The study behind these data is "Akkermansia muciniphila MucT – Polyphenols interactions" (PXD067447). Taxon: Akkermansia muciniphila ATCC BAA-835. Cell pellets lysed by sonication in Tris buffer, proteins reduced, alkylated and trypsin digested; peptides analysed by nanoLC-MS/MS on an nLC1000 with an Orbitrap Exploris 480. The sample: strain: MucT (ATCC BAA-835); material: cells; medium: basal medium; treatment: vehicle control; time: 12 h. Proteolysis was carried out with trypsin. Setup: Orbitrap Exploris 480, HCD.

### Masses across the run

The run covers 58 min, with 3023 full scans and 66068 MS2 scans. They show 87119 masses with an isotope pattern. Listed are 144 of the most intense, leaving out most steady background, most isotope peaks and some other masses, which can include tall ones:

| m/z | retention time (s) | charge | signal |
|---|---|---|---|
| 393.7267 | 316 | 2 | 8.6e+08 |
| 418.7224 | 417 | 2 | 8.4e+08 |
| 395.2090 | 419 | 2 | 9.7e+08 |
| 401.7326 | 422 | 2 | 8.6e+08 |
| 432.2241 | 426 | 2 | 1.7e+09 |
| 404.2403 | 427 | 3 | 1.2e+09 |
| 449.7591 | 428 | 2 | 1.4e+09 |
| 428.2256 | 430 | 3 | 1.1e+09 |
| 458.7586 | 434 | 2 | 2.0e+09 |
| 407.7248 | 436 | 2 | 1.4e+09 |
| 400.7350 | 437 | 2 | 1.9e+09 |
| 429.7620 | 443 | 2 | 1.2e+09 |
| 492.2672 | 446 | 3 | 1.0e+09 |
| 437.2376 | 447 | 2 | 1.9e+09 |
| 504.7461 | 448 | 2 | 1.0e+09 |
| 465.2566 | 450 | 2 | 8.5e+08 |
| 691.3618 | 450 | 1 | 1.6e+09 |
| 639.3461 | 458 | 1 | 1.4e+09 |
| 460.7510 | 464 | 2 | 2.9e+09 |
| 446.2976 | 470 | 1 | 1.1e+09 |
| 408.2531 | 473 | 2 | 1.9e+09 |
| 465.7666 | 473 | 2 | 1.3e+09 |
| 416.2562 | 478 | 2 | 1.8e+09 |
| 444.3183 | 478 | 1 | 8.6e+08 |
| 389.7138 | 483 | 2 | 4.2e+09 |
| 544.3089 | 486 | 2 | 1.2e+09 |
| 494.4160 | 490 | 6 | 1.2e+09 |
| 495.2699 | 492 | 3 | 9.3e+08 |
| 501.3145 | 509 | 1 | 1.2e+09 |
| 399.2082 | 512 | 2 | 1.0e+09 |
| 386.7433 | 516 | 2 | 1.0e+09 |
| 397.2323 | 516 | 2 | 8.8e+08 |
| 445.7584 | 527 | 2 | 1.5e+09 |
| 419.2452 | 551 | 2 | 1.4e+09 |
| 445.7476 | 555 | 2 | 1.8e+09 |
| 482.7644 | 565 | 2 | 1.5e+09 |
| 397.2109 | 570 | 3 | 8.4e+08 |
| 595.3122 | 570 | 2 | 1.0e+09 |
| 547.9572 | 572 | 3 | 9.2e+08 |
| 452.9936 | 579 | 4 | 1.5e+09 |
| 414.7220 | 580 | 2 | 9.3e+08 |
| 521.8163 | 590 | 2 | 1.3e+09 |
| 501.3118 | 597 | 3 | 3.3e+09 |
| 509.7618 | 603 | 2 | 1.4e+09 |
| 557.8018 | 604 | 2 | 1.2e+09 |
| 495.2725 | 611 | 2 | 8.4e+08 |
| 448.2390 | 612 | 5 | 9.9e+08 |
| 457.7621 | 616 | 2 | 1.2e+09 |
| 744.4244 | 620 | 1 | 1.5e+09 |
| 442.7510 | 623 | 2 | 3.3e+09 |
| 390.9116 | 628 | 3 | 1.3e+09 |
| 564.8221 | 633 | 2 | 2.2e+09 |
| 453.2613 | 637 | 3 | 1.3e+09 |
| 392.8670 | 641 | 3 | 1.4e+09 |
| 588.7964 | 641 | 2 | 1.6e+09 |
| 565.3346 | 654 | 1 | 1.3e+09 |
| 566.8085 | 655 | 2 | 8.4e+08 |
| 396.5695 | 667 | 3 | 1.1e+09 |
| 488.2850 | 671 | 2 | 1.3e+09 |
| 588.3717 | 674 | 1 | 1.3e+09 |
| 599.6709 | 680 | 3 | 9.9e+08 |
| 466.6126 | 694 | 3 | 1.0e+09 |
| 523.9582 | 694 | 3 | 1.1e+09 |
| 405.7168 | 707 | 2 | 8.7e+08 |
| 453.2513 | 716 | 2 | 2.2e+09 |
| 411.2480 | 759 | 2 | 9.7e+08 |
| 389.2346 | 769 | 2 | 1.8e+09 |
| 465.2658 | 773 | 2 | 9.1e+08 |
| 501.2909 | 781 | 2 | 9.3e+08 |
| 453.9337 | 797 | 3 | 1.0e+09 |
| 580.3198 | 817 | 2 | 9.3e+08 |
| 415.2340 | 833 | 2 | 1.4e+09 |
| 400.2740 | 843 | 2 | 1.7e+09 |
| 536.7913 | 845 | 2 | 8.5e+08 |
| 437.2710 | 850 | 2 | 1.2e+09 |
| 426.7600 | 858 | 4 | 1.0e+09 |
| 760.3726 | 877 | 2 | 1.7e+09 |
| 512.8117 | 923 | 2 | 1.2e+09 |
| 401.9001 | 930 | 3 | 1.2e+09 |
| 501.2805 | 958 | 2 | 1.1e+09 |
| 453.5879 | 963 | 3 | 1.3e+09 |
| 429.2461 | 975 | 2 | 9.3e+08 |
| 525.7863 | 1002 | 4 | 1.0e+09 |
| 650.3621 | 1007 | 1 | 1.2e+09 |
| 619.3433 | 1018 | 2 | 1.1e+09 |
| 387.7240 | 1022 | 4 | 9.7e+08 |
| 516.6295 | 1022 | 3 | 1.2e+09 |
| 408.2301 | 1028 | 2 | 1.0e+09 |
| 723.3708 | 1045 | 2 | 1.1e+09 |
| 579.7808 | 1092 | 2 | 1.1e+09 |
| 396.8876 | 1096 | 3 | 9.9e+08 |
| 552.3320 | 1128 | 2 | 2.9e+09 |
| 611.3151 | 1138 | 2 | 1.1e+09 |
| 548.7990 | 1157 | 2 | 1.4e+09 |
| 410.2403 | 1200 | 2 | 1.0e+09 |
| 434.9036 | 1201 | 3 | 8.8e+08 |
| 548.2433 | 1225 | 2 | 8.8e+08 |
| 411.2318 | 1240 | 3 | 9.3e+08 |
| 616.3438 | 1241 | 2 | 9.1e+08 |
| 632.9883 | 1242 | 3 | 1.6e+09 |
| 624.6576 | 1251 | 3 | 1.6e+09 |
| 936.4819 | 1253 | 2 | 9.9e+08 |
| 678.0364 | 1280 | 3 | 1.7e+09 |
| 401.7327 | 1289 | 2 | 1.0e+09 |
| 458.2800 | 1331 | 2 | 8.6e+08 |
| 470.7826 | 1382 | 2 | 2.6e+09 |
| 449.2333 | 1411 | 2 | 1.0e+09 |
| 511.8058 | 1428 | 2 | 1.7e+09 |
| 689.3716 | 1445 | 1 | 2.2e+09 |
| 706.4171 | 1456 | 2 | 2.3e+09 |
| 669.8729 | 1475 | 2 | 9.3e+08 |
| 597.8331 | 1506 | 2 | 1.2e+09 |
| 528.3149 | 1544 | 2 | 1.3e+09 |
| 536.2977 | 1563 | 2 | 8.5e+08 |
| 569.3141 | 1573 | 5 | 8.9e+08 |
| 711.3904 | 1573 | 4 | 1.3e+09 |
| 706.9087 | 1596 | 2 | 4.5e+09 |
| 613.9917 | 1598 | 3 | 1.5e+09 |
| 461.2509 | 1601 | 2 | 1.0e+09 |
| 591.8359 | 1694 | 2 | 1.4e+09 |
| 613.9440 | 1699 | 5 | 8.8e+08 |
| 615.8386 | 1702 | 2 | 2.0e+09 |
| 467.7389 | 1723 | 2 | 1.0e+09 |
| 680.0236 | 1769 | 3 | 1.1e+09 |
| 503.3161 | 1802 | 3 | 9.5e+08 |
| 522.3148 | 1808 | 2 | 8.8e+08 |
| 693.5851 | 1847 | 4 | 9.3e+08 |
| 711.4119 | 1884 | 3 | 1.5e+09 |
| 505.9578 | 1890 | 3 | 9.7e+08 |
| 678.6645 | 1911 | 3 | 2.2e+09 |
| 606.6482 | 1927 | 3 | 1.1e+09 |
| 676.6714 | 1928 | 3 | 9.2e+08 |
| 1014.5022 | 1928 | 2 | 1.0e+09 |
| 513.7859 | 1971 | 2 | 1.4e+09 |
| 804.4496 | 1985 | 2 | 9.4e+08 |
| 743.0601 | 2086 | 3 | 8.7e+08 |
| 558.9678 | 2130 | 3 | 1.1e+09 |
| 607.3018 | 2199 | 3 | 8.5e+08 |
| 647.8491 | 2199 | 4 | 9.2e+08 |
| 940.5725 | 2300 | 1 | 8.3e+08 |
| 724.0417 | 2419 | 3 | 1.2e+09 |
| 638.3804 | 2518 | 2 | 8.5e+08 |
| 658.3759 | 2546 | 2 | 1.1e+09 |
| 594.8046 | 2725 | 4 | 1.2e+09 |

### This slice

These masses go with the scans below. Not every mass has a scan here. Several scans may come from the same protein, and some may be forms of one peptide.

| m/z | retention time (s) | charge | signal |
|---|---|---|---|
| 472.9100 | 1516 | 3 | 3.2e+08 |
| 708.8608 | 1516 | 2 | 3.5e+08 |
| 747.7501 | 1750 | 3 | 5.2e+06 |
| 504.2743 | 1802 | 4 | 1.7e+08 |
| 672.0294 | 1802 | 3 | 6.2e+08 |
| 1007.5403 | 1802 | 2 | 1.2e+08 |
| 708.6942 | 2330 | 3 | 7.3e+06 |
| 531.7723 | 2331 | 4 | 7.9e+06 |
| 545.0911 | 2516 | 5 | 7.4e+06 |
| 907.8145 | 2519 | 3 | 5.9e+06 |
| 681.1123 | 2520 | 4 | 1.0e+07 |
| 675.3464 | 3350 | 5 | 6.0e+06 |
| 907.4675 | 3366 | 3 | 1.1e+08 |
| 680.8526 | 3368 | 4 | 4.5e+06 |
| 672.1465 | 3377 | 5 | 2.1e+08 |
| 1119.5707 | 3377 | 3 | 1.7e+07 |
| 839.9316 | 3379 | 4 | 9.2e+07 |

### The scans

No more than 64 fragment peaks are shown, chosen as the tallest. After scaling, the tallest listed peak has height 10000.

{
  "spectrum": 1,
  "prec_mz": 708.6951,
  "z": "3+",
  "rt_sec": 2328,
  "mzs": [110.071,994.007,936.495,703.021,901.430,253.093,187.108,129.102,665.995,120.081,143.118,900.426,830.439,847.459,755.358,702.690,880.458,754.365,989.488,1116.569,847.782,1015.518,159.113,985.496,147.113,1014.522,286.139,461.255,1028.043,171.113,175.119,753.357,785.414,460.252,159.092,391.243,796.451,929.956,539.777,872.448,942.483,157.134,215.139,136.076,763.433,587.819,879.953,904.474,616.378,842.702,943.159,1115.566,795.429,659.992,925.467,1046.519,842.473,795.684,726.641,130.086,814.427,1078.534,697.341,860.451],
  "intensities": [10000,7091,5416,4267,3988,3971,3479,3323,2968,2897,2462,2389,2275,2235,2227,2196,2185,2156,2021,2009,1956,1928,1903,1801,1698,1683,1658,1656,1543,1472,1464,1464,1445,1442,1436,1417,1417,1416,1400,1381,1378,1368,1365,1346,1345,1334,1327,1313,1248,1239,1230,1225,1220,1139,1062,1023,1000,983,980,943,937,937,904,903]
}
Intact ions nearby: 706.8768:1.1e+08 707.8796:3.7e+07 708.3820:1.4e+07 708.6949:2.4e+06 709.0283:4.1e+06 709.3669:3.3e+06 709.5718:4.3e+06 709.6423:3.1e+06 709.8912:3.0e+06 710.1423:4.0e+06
Shortlist:
1. HDLWRAIGEWEDRLAEK (prob. 0.99)
Source protein: Transcriptional regulator, MarR family with acetyltransferase activity (Amuc_0834, B2UQD2)
Assigned peaks: 110.071 is imm. H; 129.102 is y1-H2O; 130.086 is y1-NH3; 147.113 is y1; 159.092 is imm. W; 253.093 is b2; 539.777 is b9++; 616.378 is y5; 697.341 is b11++; 702.690 is precursor-H2O+++; 703.021 is precursor-NH3+++; 860.451 is y7; 879.953 is y14++; 880.458 is y14++ iso1; 936.495 is y15++; 985.496 is y16-NH3++; 989.488 is b16++; 994.007 is y16++; 1046.519 is y8; 1078.534 is b9

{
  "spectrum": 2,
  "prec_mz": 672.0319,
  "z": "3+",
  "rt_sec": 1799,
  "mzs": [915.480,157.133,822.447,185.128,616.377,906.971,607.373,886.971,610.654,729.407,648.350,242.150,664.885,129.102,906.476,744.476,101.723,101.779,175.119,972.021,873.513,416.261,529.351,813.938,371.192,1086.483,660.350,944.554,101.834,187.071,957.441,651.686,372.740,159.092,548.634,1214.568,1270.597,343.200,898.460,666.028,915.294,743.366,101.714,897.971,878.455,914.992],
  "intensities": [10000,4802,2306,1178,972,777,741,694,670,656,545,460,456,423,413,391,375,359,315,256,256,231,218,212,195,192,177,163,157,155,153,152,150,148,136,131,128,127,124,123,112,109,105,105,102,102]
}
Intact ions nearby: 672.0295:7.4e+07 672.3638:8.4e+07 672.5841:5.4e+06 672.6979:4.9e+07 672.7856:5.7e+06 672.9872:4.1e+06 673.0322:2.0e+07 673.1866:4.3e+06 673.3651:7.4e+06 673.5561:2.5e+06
Shortlist:
1. AIGEWEDRLAEKSLLQR (prob. 0.99)
Source protein: Transcriptional regulator, MarR family with acetyltransferase activity (Amuc_0834, B2UQD2)
Assigned peaks: 157.133 is a2; 159.092 is imm. W; 175.119 is y1; 185.128 is b2; 187.071 is internal GE; 242.150 is b3; 343.200 is a4; 371.192 is b4; 372.740 is y6++; 416.261 is y3; 529.351 is y4; 607.373 is y10++; 610.654 is y15+++; 616.377 is y5; 648.350 is y16+++; 664.885 is y11++; 666.028 is precursor-H2O+++; 729.407 is y12++; 743.366 is b13++; 744.476 is y6; 813.938 is y13-NH3++; 822.447 is y13++; 873.513 is y7; 878.455 is y14-NH3++; 886.971 is y14++; 906.476 is y15-H2O++; 906.971 is y15-NH3++; 915.480 is y15++; 944.554 is y8; 957.441 is b8; 972.021 is y16++; 1270.597 is b11

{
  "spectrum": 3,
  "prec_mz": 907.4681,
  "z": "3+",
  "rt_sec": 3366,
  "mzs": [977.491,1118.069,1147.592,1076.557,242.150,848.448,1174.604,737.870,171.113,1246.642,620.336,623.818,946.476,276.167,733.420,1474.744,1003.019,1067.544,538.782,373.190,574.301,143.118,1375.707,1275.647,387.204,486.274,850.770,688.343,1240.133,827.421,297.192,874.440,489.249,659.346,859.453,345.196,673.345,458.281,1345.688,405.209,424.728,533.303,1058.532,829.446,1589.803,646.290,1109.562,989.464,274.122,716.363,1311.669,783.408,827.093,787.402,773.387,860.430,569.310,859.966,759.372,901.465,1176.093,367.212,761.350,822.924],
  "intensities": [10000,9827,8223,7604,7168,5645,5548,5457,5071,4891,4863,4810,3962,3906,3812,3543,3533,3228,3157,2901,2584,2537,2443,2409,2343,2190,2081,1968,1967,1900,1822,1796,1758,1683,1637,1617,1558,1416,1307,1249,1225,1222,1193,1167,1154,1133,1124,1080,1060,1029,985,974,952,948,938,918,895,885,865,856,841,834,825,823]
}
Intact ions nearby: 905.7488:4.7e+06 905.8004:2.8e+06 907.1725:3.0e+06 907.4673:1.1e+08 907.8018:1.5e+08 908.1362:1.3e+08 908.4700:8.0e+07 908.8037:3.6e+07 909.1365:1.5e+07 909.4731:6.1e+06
Shortlist:
1. VAAMLTELC(+71.04)KDVEVAVEDISKETR (prob. 0.90)
Source protein: Transcriptional regulator, MarR family with acetyltransferase activity (Amuc_0834, B2UQD2)
Assigned peaks: 143.118 is a2; 171.113 is b2; 242.150 is b3; 274.122 is internal AAM; 276.167 is y2; 345.196 is a4; 367.212 is y6++; 373.190 is b4; 387.204 is internal AAML; 405.209 is y3; 424.728 is y7++; 458.281 is a5; 486.274 is b5; 489.249 is y8++; 533.303 is y4; 538.782 is y9++; 569.310 is b6-H2O; 574.301 is y10++; 620.336 is y5; 623.818 is b11++; 673.345 is b12++; 716.363 is b7; 733.420 is y6; 737.870 is b13++; 787.402 is b14++; 822.924 is b15++; 829.446 is b8; 848.448 is y7; 850.770 is y22+++; 859.453 is y15++; 874.440 is y23+++; 901.465 is precursor-H2O+++; 946.476 is y16++; 977.491 is y8; 1003.019 is y17++; 1067.544 is y18++; 1076.557 is y9; 1118.069 is y19++; 1147.592 is y10; 1174.604 is y20++; 1240.133 is y21++; 1275.647 is y22++; 1345.688 is b12; 1375.707 is y12; 1589.803 is y14

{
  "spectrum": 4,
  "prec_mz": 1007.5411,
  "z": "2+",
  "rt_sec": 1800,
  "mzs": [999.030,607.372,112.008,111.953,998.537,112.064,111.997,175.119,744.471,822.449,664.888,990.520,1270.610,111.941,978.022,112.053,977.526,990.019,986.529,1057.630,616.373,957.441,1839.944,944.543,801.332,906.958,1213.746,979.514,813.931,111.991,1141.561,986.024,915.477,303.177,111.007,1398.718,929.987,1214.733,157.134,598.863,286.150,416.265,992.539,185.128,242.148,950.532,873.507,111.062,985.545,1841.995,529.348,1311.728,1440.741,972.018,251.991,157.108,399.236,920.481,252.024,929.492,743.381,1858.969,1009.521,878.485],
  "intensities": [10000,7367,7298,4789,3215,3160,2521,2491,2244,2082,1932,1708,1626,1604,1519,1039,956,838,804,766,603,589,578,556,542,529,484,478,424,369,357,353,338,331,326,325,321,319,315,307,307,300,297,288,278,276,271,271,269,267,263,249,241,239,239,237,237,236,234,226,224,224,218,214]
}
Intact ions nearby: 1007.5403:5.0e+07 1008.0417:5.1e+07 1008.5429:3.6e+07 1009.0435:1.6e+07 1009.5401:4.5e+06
Same neutral mass as scan 2, in a different charge state and at about the same time. The peaks in common include that scan's y6, y7, y8, y10++, y11++, y13++, y15++ and y16++.
Shortlist:
1. AIGEWEDRLAEKSLLQR (prob. 0.99)
Source protein: Transcriptional regulator, MarR family with acetyltransferase activity (Amuc_0834, B2UQD2)
Assigned peaks: 157.108 is y1-H2O; 157.134 is a2; 175.119 is y1; 185.128 is b2; 242.148 is b3; 286.150 is y2-NH3; 303.177 is y2; 399.236 is y3-NH3; 416.265 is y3; 529.348 is y4; 598.863 is y10-NH3++; 607.372 is y10++; 616.373 is y5; 664.888 is y11++; 743.381 is b13++; 744.471 is y6; 801.332 is b7; 813.931 is y13-NH3++; 822.449 is y13++; 873.507 is y7; 906.958 is y15-NH3++; 915.477 is y15++; 920.481 is b16++; 944.543 is y8; 957.441 is b8; 972.018 is y16++; 998.537 is precursor-H2O++; 999.030 is precursor-NH3++; 1057.630 is y9; 1141.561 is b10; 1213.746 is y10; 1270.610 is b11; 1311.728 is y11-NH3; 1398.718 is b12; 1839.944 is b16

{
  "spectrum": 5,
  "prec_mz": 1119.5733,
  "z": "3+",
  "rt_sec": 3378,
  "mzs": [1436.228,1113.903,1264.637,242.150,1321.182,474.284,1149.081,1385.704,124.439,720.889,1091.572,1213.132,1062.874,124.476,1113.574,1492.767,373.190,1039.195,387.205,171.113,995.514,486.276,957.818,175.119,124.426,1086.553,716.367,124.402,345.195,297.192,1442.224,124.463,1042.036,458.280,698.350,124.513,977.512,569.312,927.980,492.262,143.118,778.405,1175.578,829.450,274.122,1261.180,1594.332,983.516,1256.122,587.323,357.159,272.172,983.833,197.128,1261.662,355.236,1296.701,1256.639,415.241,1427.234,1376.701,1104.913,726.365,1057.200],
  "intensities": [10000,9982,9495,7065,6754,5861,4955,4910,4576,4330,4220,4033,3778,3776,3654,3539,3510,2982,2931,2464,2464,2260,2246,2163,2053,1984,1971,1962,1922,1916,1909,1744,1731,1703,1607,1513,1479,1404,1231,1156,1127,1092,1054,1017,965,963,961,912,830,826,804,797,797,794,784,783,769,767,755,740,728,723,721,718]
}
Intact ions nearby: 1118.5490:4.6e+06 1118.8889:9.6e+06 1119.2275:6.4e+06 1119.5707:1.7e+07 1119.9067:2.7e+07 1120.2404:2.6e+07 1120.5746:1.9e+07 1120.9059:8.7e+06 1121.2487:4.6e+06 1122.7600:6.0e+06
Against scan 3, this peptide measures about 636.32 Da heavier. Recurring here: scan 3's b2, b3, b4, b5, b7 and b8. Moved by the same mass, divided by the ion's charge: scan 3's y16++ to 1264.637 (y21++ here), y17++ to 1321.182 (y22++ here), y18++ to 1385.704 (y23++ here), y19++ to 1436.228 (y24++ here), y20++ to 1492.767 (y25++ here).
Shortlist:
1. VAAMLTELCKDVEVAVEDISKETRHDLWR (prob. 0.99)
Source protein: Transcriptional regulator, MarR family with acetyltransferase activity (Amuc_0834, B2UQD2)
Assigned peaks: 143.118 is a2; 171.113 is b2; 175.119 is y1; 242.150 is b3; 274.122 is internal AAM; 345.195 is a4; 373.190 is b4; 387.205 is internal AAML; 458.280 is a5; 474.284 is y3; 486.276 is b5; 492.262 is y7++; 569.312 is b6-H2O; 587.323 is b6; 698.350 is b7-H2O; 716.367 is b7; 720.889 is y11++; 726.365 is y5; 778.405 is y12++; 829.450 is b8; 927.980 is y15++; 977.512 is y16++; 983.516 is y7; 1039.195 is y26+++; 1042.036 is y17++; 1062.874 is y27+++; 1086.553 is y28+++; 1091.572 is y18++; 1113.574 is precursor-H2O+++; 1113.903 is precursor-NH3+++; 1149.081 is y19++; 1175.578 is b11; 1213.132 is y20++; 1256.122 is y21-NH3++; 1256.639 is b12-H2O; 1264.637 is y21++; 1321.182 is y22++; 1376.701 is y23-H2O++; 1385.704 is y23++; 1427.234 is y24-H2O++; 1436.228 is y24++; 1442.224 is b26++; 1492.767 is y25++

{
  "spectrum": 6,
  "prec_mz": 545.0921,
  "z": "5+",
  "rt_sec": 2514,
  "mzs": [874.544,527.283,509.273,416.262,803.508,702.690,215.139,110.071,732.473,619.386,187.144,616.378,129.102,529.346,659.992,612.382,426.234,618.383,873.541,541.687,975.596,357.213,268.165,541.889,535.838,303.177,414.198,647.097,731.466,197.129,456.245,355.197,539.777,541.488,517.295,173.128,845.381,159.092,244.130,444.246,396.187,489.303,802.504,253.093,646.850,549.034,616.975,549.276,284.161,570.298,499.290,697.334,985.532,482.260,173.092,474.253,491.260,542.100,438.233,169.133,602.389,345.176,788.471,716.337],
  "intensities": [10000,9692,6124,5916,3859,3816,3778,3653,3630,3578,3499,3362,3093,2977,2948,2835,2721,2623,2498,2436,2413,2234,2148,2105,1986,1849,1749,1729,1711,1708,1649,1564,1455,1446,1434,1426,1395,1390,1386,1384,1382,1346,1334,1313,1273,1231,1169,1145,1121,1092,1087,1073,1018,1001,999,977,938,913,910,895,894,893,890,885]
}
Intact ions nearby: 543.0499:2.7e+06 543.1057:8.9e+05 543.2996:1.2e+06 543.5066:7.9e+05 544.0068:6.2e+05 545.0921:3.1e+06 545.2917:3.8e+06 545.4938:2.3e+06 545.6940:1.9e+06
Compared with scan 1, the neutral mass is about 597.36 Da heavier. The peaks in common include scan 1's b2, b9++ and b11++.
Shortlist:
1. HDLWRAIGEWEDRLAEKSLLQR (prob. 0.90)
Source protein: Transcriptional regulator, MarR family with acetyltransferase activity (Amuc_0834, B2UQD2)
Assigned peaks: 110.071 is imm. H; 159.092 is imm. W; 253.093 is b2; 303.177 is y2; 345.176 is internal EKS; 416.262 is y3; 438.233 is b7-NH3++; 529.346 is y4; 539.777 is b9++; 541.488 is precursor-H2O^5; 541.687 is precursor-NH3^5; 541.889 is precursor-NH3^5 iso1; 616.378 is y5; 616.975 is b15+++; 659.992 is b16+++; 697.334 is b11++; 702.690 is b17+++

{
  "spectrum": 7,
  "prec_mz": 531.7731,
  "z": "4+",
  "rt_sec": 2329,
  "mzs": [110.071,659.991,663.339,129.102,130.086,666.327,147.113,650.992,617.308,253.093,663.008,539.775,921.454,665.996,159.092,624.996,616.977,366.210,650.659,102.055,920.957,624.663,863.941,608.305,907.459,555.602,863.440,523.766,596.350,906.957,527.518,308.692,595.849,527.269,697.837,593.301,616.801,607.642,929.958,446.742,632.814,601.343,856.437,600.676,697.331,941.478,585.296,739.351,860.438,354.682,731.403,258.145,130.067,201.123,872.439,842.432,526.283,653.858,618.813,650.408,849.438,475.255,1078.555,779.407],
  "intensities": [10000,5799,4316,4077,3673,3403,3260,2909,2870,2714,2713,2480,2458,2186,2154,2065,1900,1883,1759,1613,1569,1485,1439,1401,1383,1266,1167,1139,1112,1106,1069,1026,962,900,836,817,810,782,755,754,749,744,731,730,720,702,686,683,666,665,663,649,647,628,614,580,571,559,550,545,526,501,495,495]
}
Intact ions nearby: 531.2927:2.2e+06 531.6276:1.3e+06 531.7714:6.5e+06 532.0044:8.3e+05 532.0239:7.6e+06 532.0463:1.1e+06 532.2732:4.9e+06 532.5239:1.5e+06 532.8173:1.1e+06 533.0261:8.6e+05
The same neutral mass as scan 1, at another charge and at about the same time. Shared peaks include scan 1's b2, b9, b9++, b11++, y1 and y7.
Shortlist:
1. HDLWRAIGEWEDRLAEK (prob. 0.99)
Source protein: Transcriptional regulator, MarR family with acetyltransferase activity (Amuc_0834, B2UQD2)
Assigned peaks: 102.055 is imm. E; 110.071 is imm. H; 129.102 is y1-H2O; 130.067 is y2-NH3++; 130.086 is y1-NH3; 147.113 is y1; 159.092 is imm. W; 253.093 is b2; 258.145 is y2-H2O; 308.692 is y5++; 354.682 is b5++; 366.210 is y6++; 446.742 is b7++; 475.255 is b8++; 523.766 is y8++; 527.269 is precursor-H2O++++; 527.518 is precursor-NH3++++; 539.775 is b9++; 555.602 is b13+++; 593.301 is b14+++; 616.801 is y10++; 616.977 is b15+++; 617.308 is b15+++ iso1; 624.663 is y15+++; 624.996 is y15+++ iso1; 632.814 is b10++; 659.991 is b16+++; 663.008 is y16+++; 663.339 is y16+++ iso1; 697.331 is b11++; 697.837 is b11++ iso1; 731.403 is y6; 842.432 is y7-H2O; 860.438 is y7; 1078.555 is b9

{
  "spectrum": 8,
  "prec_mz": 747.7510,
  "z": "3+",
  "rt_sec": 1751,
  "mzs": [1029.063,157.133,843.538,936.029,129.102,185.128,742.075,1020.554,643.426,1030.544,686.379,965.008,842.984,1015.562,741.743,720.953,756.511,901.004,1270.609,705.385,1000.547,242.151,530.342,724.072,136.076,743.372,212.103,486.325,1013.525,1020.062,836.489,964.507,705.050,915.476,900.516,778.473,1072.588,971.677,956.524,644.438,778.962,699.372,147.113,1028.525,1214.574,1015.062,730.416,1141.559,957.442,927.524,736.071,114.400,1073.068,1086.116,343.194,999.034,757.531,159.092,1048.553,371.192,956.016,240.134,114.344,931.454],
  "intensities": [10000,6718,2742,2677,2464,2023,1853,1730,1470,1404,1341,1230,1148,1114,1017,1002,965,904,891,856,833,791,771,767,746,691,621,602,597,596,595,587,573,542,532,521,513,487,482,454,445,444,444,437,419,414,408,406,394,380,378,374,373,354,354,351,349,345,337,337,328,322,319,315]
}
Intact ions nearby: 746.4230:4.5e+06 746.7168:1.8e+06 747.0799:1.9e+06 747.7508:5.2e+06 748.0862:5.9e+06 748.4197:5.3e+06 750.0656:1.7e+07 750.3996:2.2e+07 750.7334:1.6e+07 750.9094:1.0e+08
Relative to scan 2, the neutral mass is about 227.16 Da heavier. Shared peaks include scan 2's b2, b3, b4, b8, b11 and b13++. Moved by the same mass, divided by the ion's charge: scan 2's y3 to 643.426 (y5 here), y4 to 756.511 (y6 here), y5 to 843.538 (y7 here), y6++ to 486.325 (y8++ here), y10++ to 720.953 (y12++ here).
Shortlist:
1. AIGEWEDRLAEKSLLQRVK (prob. 0.99)
Source protein: Transcriptional regulator, MarR family with acetyltransferase activity (Amuc_0834, B2UQD2)
Assigned peaks: 129.102 is y1-H2O; 147.113 is y1; 157.133 is a2; 159.092 is imm. W; 185.128 is b2; 242.151 is b3; 371.192 is b4; 486.325 is y8++; 530.342 is y4; 643.426 is y5; 686.379 is y17+++; 720.953 is y12++; 724.072 is y18+++; 741.743 is precursor-H2O+++; 742.075 is precursor-NH3+++; 743.372 is b13++; 756.511 is y6; 778.473 is y13++; 842.984 is y14++; 843.538 is y7; 927.524 is y15-NH3++; 936.029 is y15++; 957.442 is b8; 1000.547 is y16++; 1020.062 is y17-H2O++; 1020.554 is y17-NH3++; 1029.063 is y17++; 1141.559 is b10; 1270.609 is b11

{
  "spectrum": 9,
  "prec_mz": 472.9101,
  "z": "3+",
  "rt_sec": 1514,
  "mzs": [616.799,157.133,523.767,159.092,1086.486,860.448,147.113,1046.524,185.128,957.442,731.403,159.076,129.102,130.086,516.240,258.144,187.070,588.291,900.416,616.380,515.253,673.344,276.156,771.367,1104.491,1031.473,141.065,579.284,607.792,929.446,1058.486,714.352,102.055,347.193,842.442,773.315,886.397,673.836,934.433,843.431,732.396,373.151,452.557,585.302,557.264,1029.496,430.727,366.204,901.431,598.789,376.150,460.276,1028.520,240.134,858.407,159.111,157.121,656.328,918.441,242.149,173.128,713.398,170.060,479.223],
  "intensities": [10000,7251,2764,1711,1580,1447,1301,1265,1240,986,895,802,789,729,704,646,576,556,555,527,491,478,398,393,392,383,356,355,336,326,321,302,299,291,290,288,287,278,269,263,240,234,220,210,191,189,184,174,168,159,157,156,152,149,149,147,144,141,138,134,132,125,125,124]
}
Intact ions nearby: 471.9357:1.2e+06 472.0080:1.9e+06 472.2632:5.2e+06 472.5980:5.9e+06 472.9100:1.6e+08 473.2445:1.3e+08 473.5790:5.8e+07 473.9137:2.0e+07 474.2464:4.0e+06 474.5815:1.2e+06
Relative to scan 4, this peptide measures about 597.36 Da lighter. The peaks in common include that scan's b2, b3 and b8. Shifted by that mass: that scan's y6 to 147.113 (y1 here), y7 to 276.156 (y2 here), y8 to 347.193 (y3 here), y9 to 460.276 (y4 here), y10 to 616.380 (y5 here).
Shortlist:
1. AIGEWEDRLAEK (prob. 0.99)
Source protein: Transcriptional regulator, MarR family with acetyltransferase activity (Amuc_0834, B2UQD2)
Assigned peaks: 102.055 is imm. E; 129.102 is y1-H2O; 130.086 is y1-NH3; 147.113 is y1; 157.133 is a2; 159.076 is internal GE-CO; 159.092 is imm. W; 185.128 is b2; 187.070 is internal GE; 242.149 is b3; 258.144 is y2-H2O; 276.156 is y2; 347.193 is y3; 366.204 is y6++; 373.151 is internal GEW; 430.727 is y7++; 460.276 is y4; 479.223 is b8++; 515.253 is y8-NH3++; 523.767 is y8++; 579.284 is y9-H2O++; 588.291 is y9++; 607.792 is y10-H2O++; 616.380 is y5; 616.799 is y10++; 673.344 is y11++; 713.398 is y6-H2O; 731.403 is y6; 842.442 is y7-H2O; 860.448 is y7; 929.446 is a8; 957.442 is b8; 1028.520 is y8-H2O; 1029.496 is y8-NH3; 1046.524 is y8

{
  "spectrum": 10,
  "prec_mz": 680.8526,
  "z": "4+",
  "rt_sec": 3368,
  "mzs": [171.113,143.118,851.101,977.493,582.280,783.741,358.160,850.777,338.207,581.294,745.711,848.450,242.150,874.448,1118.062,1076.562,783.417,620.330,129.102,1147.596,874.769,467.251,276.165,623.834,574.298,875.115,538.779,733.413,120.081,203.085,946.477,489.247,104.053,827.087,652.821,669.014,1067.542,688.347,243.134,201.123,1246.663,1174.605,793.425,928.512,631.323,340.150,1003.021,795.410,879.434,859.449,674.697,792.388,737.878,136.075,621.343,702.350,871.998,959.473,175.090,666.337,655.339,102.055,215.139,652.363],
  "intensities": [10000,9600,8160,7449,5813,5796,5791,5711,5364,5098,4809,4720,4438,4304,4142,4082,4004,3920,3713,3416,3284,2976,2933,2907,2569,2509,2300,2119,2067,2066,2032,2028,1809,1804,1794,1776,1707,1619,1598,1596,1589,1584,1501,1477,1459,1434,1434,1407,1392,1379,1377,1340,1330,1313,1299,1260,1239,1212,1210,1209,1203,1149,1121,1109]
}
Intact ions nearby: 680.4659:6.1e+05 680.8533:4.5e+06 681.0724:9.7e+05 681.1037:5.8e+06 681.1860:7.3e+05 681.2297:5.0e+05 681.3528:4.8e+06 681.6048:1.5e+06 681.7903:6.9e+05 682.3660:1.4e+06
Same neutral mass as scan 3, at another charge and at about the same time. Recurring here: that scan's y15++, y16++, y17++, y18++, y19++, y20++, y22+++ and y23+++.
Shortlist:
1. VAAMLTELC(+71.04)KDVEVAVEDISKETR (prob. 0.90)
Source protein: Transcriptional regulator, MarR family with acetyltransferase activity (Amuc_0834, B2UQD2)
Assigned peaks: 102.055 is imm. E; 104.053 is imm. M; 143.118 is a2; 171.113 is b2; 175.090 is internal AM-CO; 201.123 is internal IS; 203.085 is internal AM; 215.139 is internal LT; 242.150 is b3; 243.134 is internal EL; 276.165 is y2; 340.150 is internal EDI-H2O; 358.160 is internal EDI; 489.247 is y8++; 538.779 is y9++; 574.298 is y10++; 620.330 is y5; 623.834 is y11++; 631.323 is y16+++; 669.014 is y17+++; 688.347 is y12++; 733.413 is y6; 737.878 is b13++; 745.711 is y19+++; 783.417 is y20+++; 795.410 is y14++; 827.087 is y21+++; 848.450 is y7; 850.777 is y22+++; 859.449 is y15++; 874.448 is y23+++; 946.477 is y16++; 959.473 is y8-H2O; 977.493 is y8; 1003.021 is y17++; 1067.542 is y18++; 1076.562 is y9; 1118.062 is y19++; 1147.596 is y10; 1174.605 is y20++; 1246.663 is y11

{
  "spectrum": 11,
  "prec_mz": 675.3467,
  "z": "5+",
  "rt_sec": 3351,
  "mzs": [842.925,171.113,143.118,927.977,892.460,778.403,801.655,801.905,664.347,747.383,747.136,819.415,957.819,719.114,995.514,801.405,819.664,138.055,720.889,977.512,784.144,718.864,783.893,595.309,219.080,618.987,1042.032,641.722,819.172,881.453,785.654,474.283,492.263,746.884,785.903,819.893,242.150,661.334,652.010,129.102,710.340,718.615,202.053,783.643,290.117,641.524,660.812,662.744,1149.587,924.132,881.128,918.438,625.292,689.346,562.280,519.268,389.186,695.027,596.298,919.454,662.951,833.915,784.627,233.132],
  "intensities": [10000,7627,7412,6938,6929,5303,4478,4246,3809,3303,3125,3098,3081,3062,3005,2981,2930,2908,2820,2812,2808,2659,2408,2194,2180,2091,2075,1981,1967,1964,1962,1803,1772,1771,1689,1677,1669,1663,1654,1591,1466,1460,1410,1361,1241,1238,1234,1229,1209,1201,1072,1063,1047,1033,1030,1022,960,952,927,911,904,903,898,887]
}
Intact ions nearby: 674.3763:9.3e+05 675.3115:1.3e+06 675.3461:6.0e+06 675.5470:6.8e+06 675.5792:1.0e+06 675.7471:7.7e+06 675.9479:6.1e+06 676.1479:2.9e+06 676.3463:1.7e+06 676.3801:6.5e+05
Against scan 5, the neutral mass is about 16.00 Da heavier. The peaks in common include that scan's b3, y3, y7++, y11++, y12++, y15++, y16++ and y17++. Moved by the same mass: scan 5's b4 to 389.186.
Shortlist:
1. VAAM(+15.99)LTELCKDVEVAVEDISKETRHDLWR (prob. 0.99)
Source protein: Transcriptional regulator, MarR family with acetyltransferase activity (Amuc_0834, B2UQD2)
Assigned peaks: 143.118 is a2; 171.113 is b2; 219.080 is internal AM(+15.99); 242.150 is b3; 290.117 is internal AAM(+15.99); 389.186 is b4; 474.283 is y3; 492.263 is y7++; 519.268 is y12+++; 562.280 is y13+++; 595.309 is y14+++; 596.298 is b11++; 618.987 is y15+++; 652.010 is y16+++; 664.347 is y10++; 695.027 is y17+++; 710.340 is b13++; 720.889 is y11++; 778.403 is y12++; 833.915 is y13-H2O++; 842.925 is y13++; 892.460 is y14++; 924.132 is y23+++; 927.977 is y15++; 957.819 is y24+++; 977.512 is y16++; 995.514 is y25+++; 1042.032 is y17++

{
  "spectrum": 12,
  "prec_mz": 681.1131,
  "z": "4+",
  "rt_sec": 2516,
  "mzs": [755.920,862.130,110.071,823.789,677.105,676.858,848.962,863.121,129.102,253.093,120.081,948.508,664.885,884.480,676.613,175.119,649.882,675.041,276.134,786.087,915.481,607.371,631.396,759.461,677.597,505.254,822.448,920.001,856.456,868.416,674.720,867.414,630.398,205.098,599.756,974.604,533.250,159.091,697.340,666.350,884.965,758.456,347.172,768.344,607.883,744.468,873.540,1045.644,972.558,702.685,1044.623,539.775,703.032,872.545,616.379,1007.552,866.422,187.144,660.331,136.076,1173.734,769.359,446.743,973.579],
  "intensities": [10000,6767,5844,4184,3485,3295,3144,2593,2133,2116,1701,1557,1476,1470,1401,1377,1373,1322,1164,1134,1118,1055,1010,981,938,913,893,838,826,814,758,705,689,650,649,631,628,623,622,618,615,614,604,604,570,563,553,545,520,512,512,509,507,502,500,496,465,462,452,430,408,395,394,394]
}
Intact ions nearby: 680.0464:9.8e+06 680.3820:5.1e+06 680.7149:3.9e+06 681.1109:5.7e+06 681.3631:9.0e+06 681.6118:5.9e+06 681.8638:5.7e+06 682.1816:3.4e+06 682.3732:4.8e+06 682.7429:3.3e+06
Same neutral mass as scan 6, at another charge and at about the same time. Recurring here: that scan's b2, b9++, b11++, b17+++ and y5.
Shortlist:
1. HDLWRAIGEWEDRLAEKSLLQR (prob. 0.99)
Source protein: Transcriptional regulator, MarR family with acetyltransferase activity (Amuc_0834, B2UQD2)
Assigned peaks: 110.071 is imm. H; 159.091 is imm. W; 175.119 is y1; 253.093 is b2; 446.743 is b7++; 539.775 is b9++; 607.371 is y10++; 616.379 is y5; 664.885 is y11++; 676.613 is precursor-H2O++++; 676.858 is precursor-NH3++++; 677.105 is precursor-NH3++++ iso1; 697.340 is b11++; 702.685 is b17+++; 744.468 is y6; 786.087 is y19+++; 822.448 is y13++; 823.789 is y20+++; 862.130 is y21+++; 915.481 is y15++; 1007.552 is y17++

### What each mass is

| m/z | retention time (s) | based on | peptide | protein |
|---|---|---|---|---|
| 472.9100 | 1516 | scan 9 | AIGEWEDRLAEK | Transcriptional regulator, MarR family with acetyltransferase activity (B2UQD2) |
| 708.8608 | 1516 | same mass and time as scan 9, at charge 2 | AIGEWEDRLAEK | Transcriptional regulator, MarR family with acetyltransferase activity (B2UQD2) |
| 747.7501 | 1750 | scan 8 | AIGEWEDRLAEKSLLQRVK | Transcriptional regulator, MarR family with acetyltransferase activity (B2UQD2) |
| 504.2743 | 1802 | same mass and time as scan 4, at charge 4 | AIGEWEDRLAEKSLLQR | Transcriptional regulator, MarR family with acetyltransferase activity (B2UQD2) |
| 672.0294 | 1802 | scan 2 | AIGEWEDRLAEKSLLQR | Transcriptional regulator, MarR family with acetyltransferase activity (B2UQD2) |
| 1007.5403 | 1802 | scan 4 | AIGEWEDRLAEKSLLQR | Transcriptional regulator, MarR family with acetyltransferase activity (B2UQD2) |
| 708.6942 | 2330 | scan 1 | HDLWRAIGEWEDRLAEK | Transcriptional regulator, MarR family with acetyltransferase activity (B2UQD2) |
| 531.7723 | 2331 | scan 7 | HDLWRAIGEWEDRLAEK | Transcriptional regulator, MarR family with acetyltransferase activity (B2UQD2) |
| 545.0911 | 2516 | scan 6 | HDLWRAIGEWEDRLAEKSLLQR | Transcriptional regulator, MarR family with acetyltransferase activity (B2UQD2) |
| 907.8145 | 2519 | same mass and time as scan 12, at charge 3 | HDLWRAIGEWEDRLAEKSLLQR | Transcriptional regulator, MarR family with acetyltransferase activity (B2UQD2) |
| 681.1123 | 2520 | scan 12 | HDLWRAIGEWEDRLAEKSLLQR | Transcriptional regulator, MarR family with acetyltransferase activity (B2UQD2) |
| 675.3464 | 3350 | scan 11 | VAAM(+15.99)LTELCKDVEVAVEDISKETRHDLWR | Transcriptional regulator, MarR family with acetyltransferase activity (B2UQD2) |
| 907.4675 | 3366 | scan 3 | VAAMLTELC(+71.04)KDVEVAVEDISKETR | Transcriptional regulator, MarR family with acetyltransferase activity (B2UQD2) |
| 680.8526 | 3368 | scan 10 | VAAMLTELC(+71.04)KDVEVAVEDISKETR | Transcriptional regulator, MarR family with acetyltransferase activity (B2UQD2) |
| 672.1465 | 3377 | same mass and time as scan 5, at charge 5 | VAAMLTELCKDVEVAVEDISKETRHDLWR | Transcriptional regulator, MarR family with acetyltransferase activity (B2UQD2) |
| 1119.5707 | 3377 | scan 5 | VAAMLTELCKDVEVAVEDISKETRHDLWR | Transcriptional regulator, MarR family with acetyltransferase activity (B2UQD2) |
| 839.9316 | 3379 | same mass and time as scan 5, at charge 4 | VAAMLTELCKDVEVAVEDISKETRHDLWR | Transcriptional regulator, MarR family with acetyltransferase activity (B2UQD2) |

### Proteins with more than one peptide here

- Scans 1, 2, 3, 4, 5, 6, 7, 8, 9, 10, 11 and 12: 7 peptides of Transcriptional regulator, MarR family with acetyltransferase activity (Amuc_0834, B2UQD2). These scans cover residues 107-154 of its 318 residues.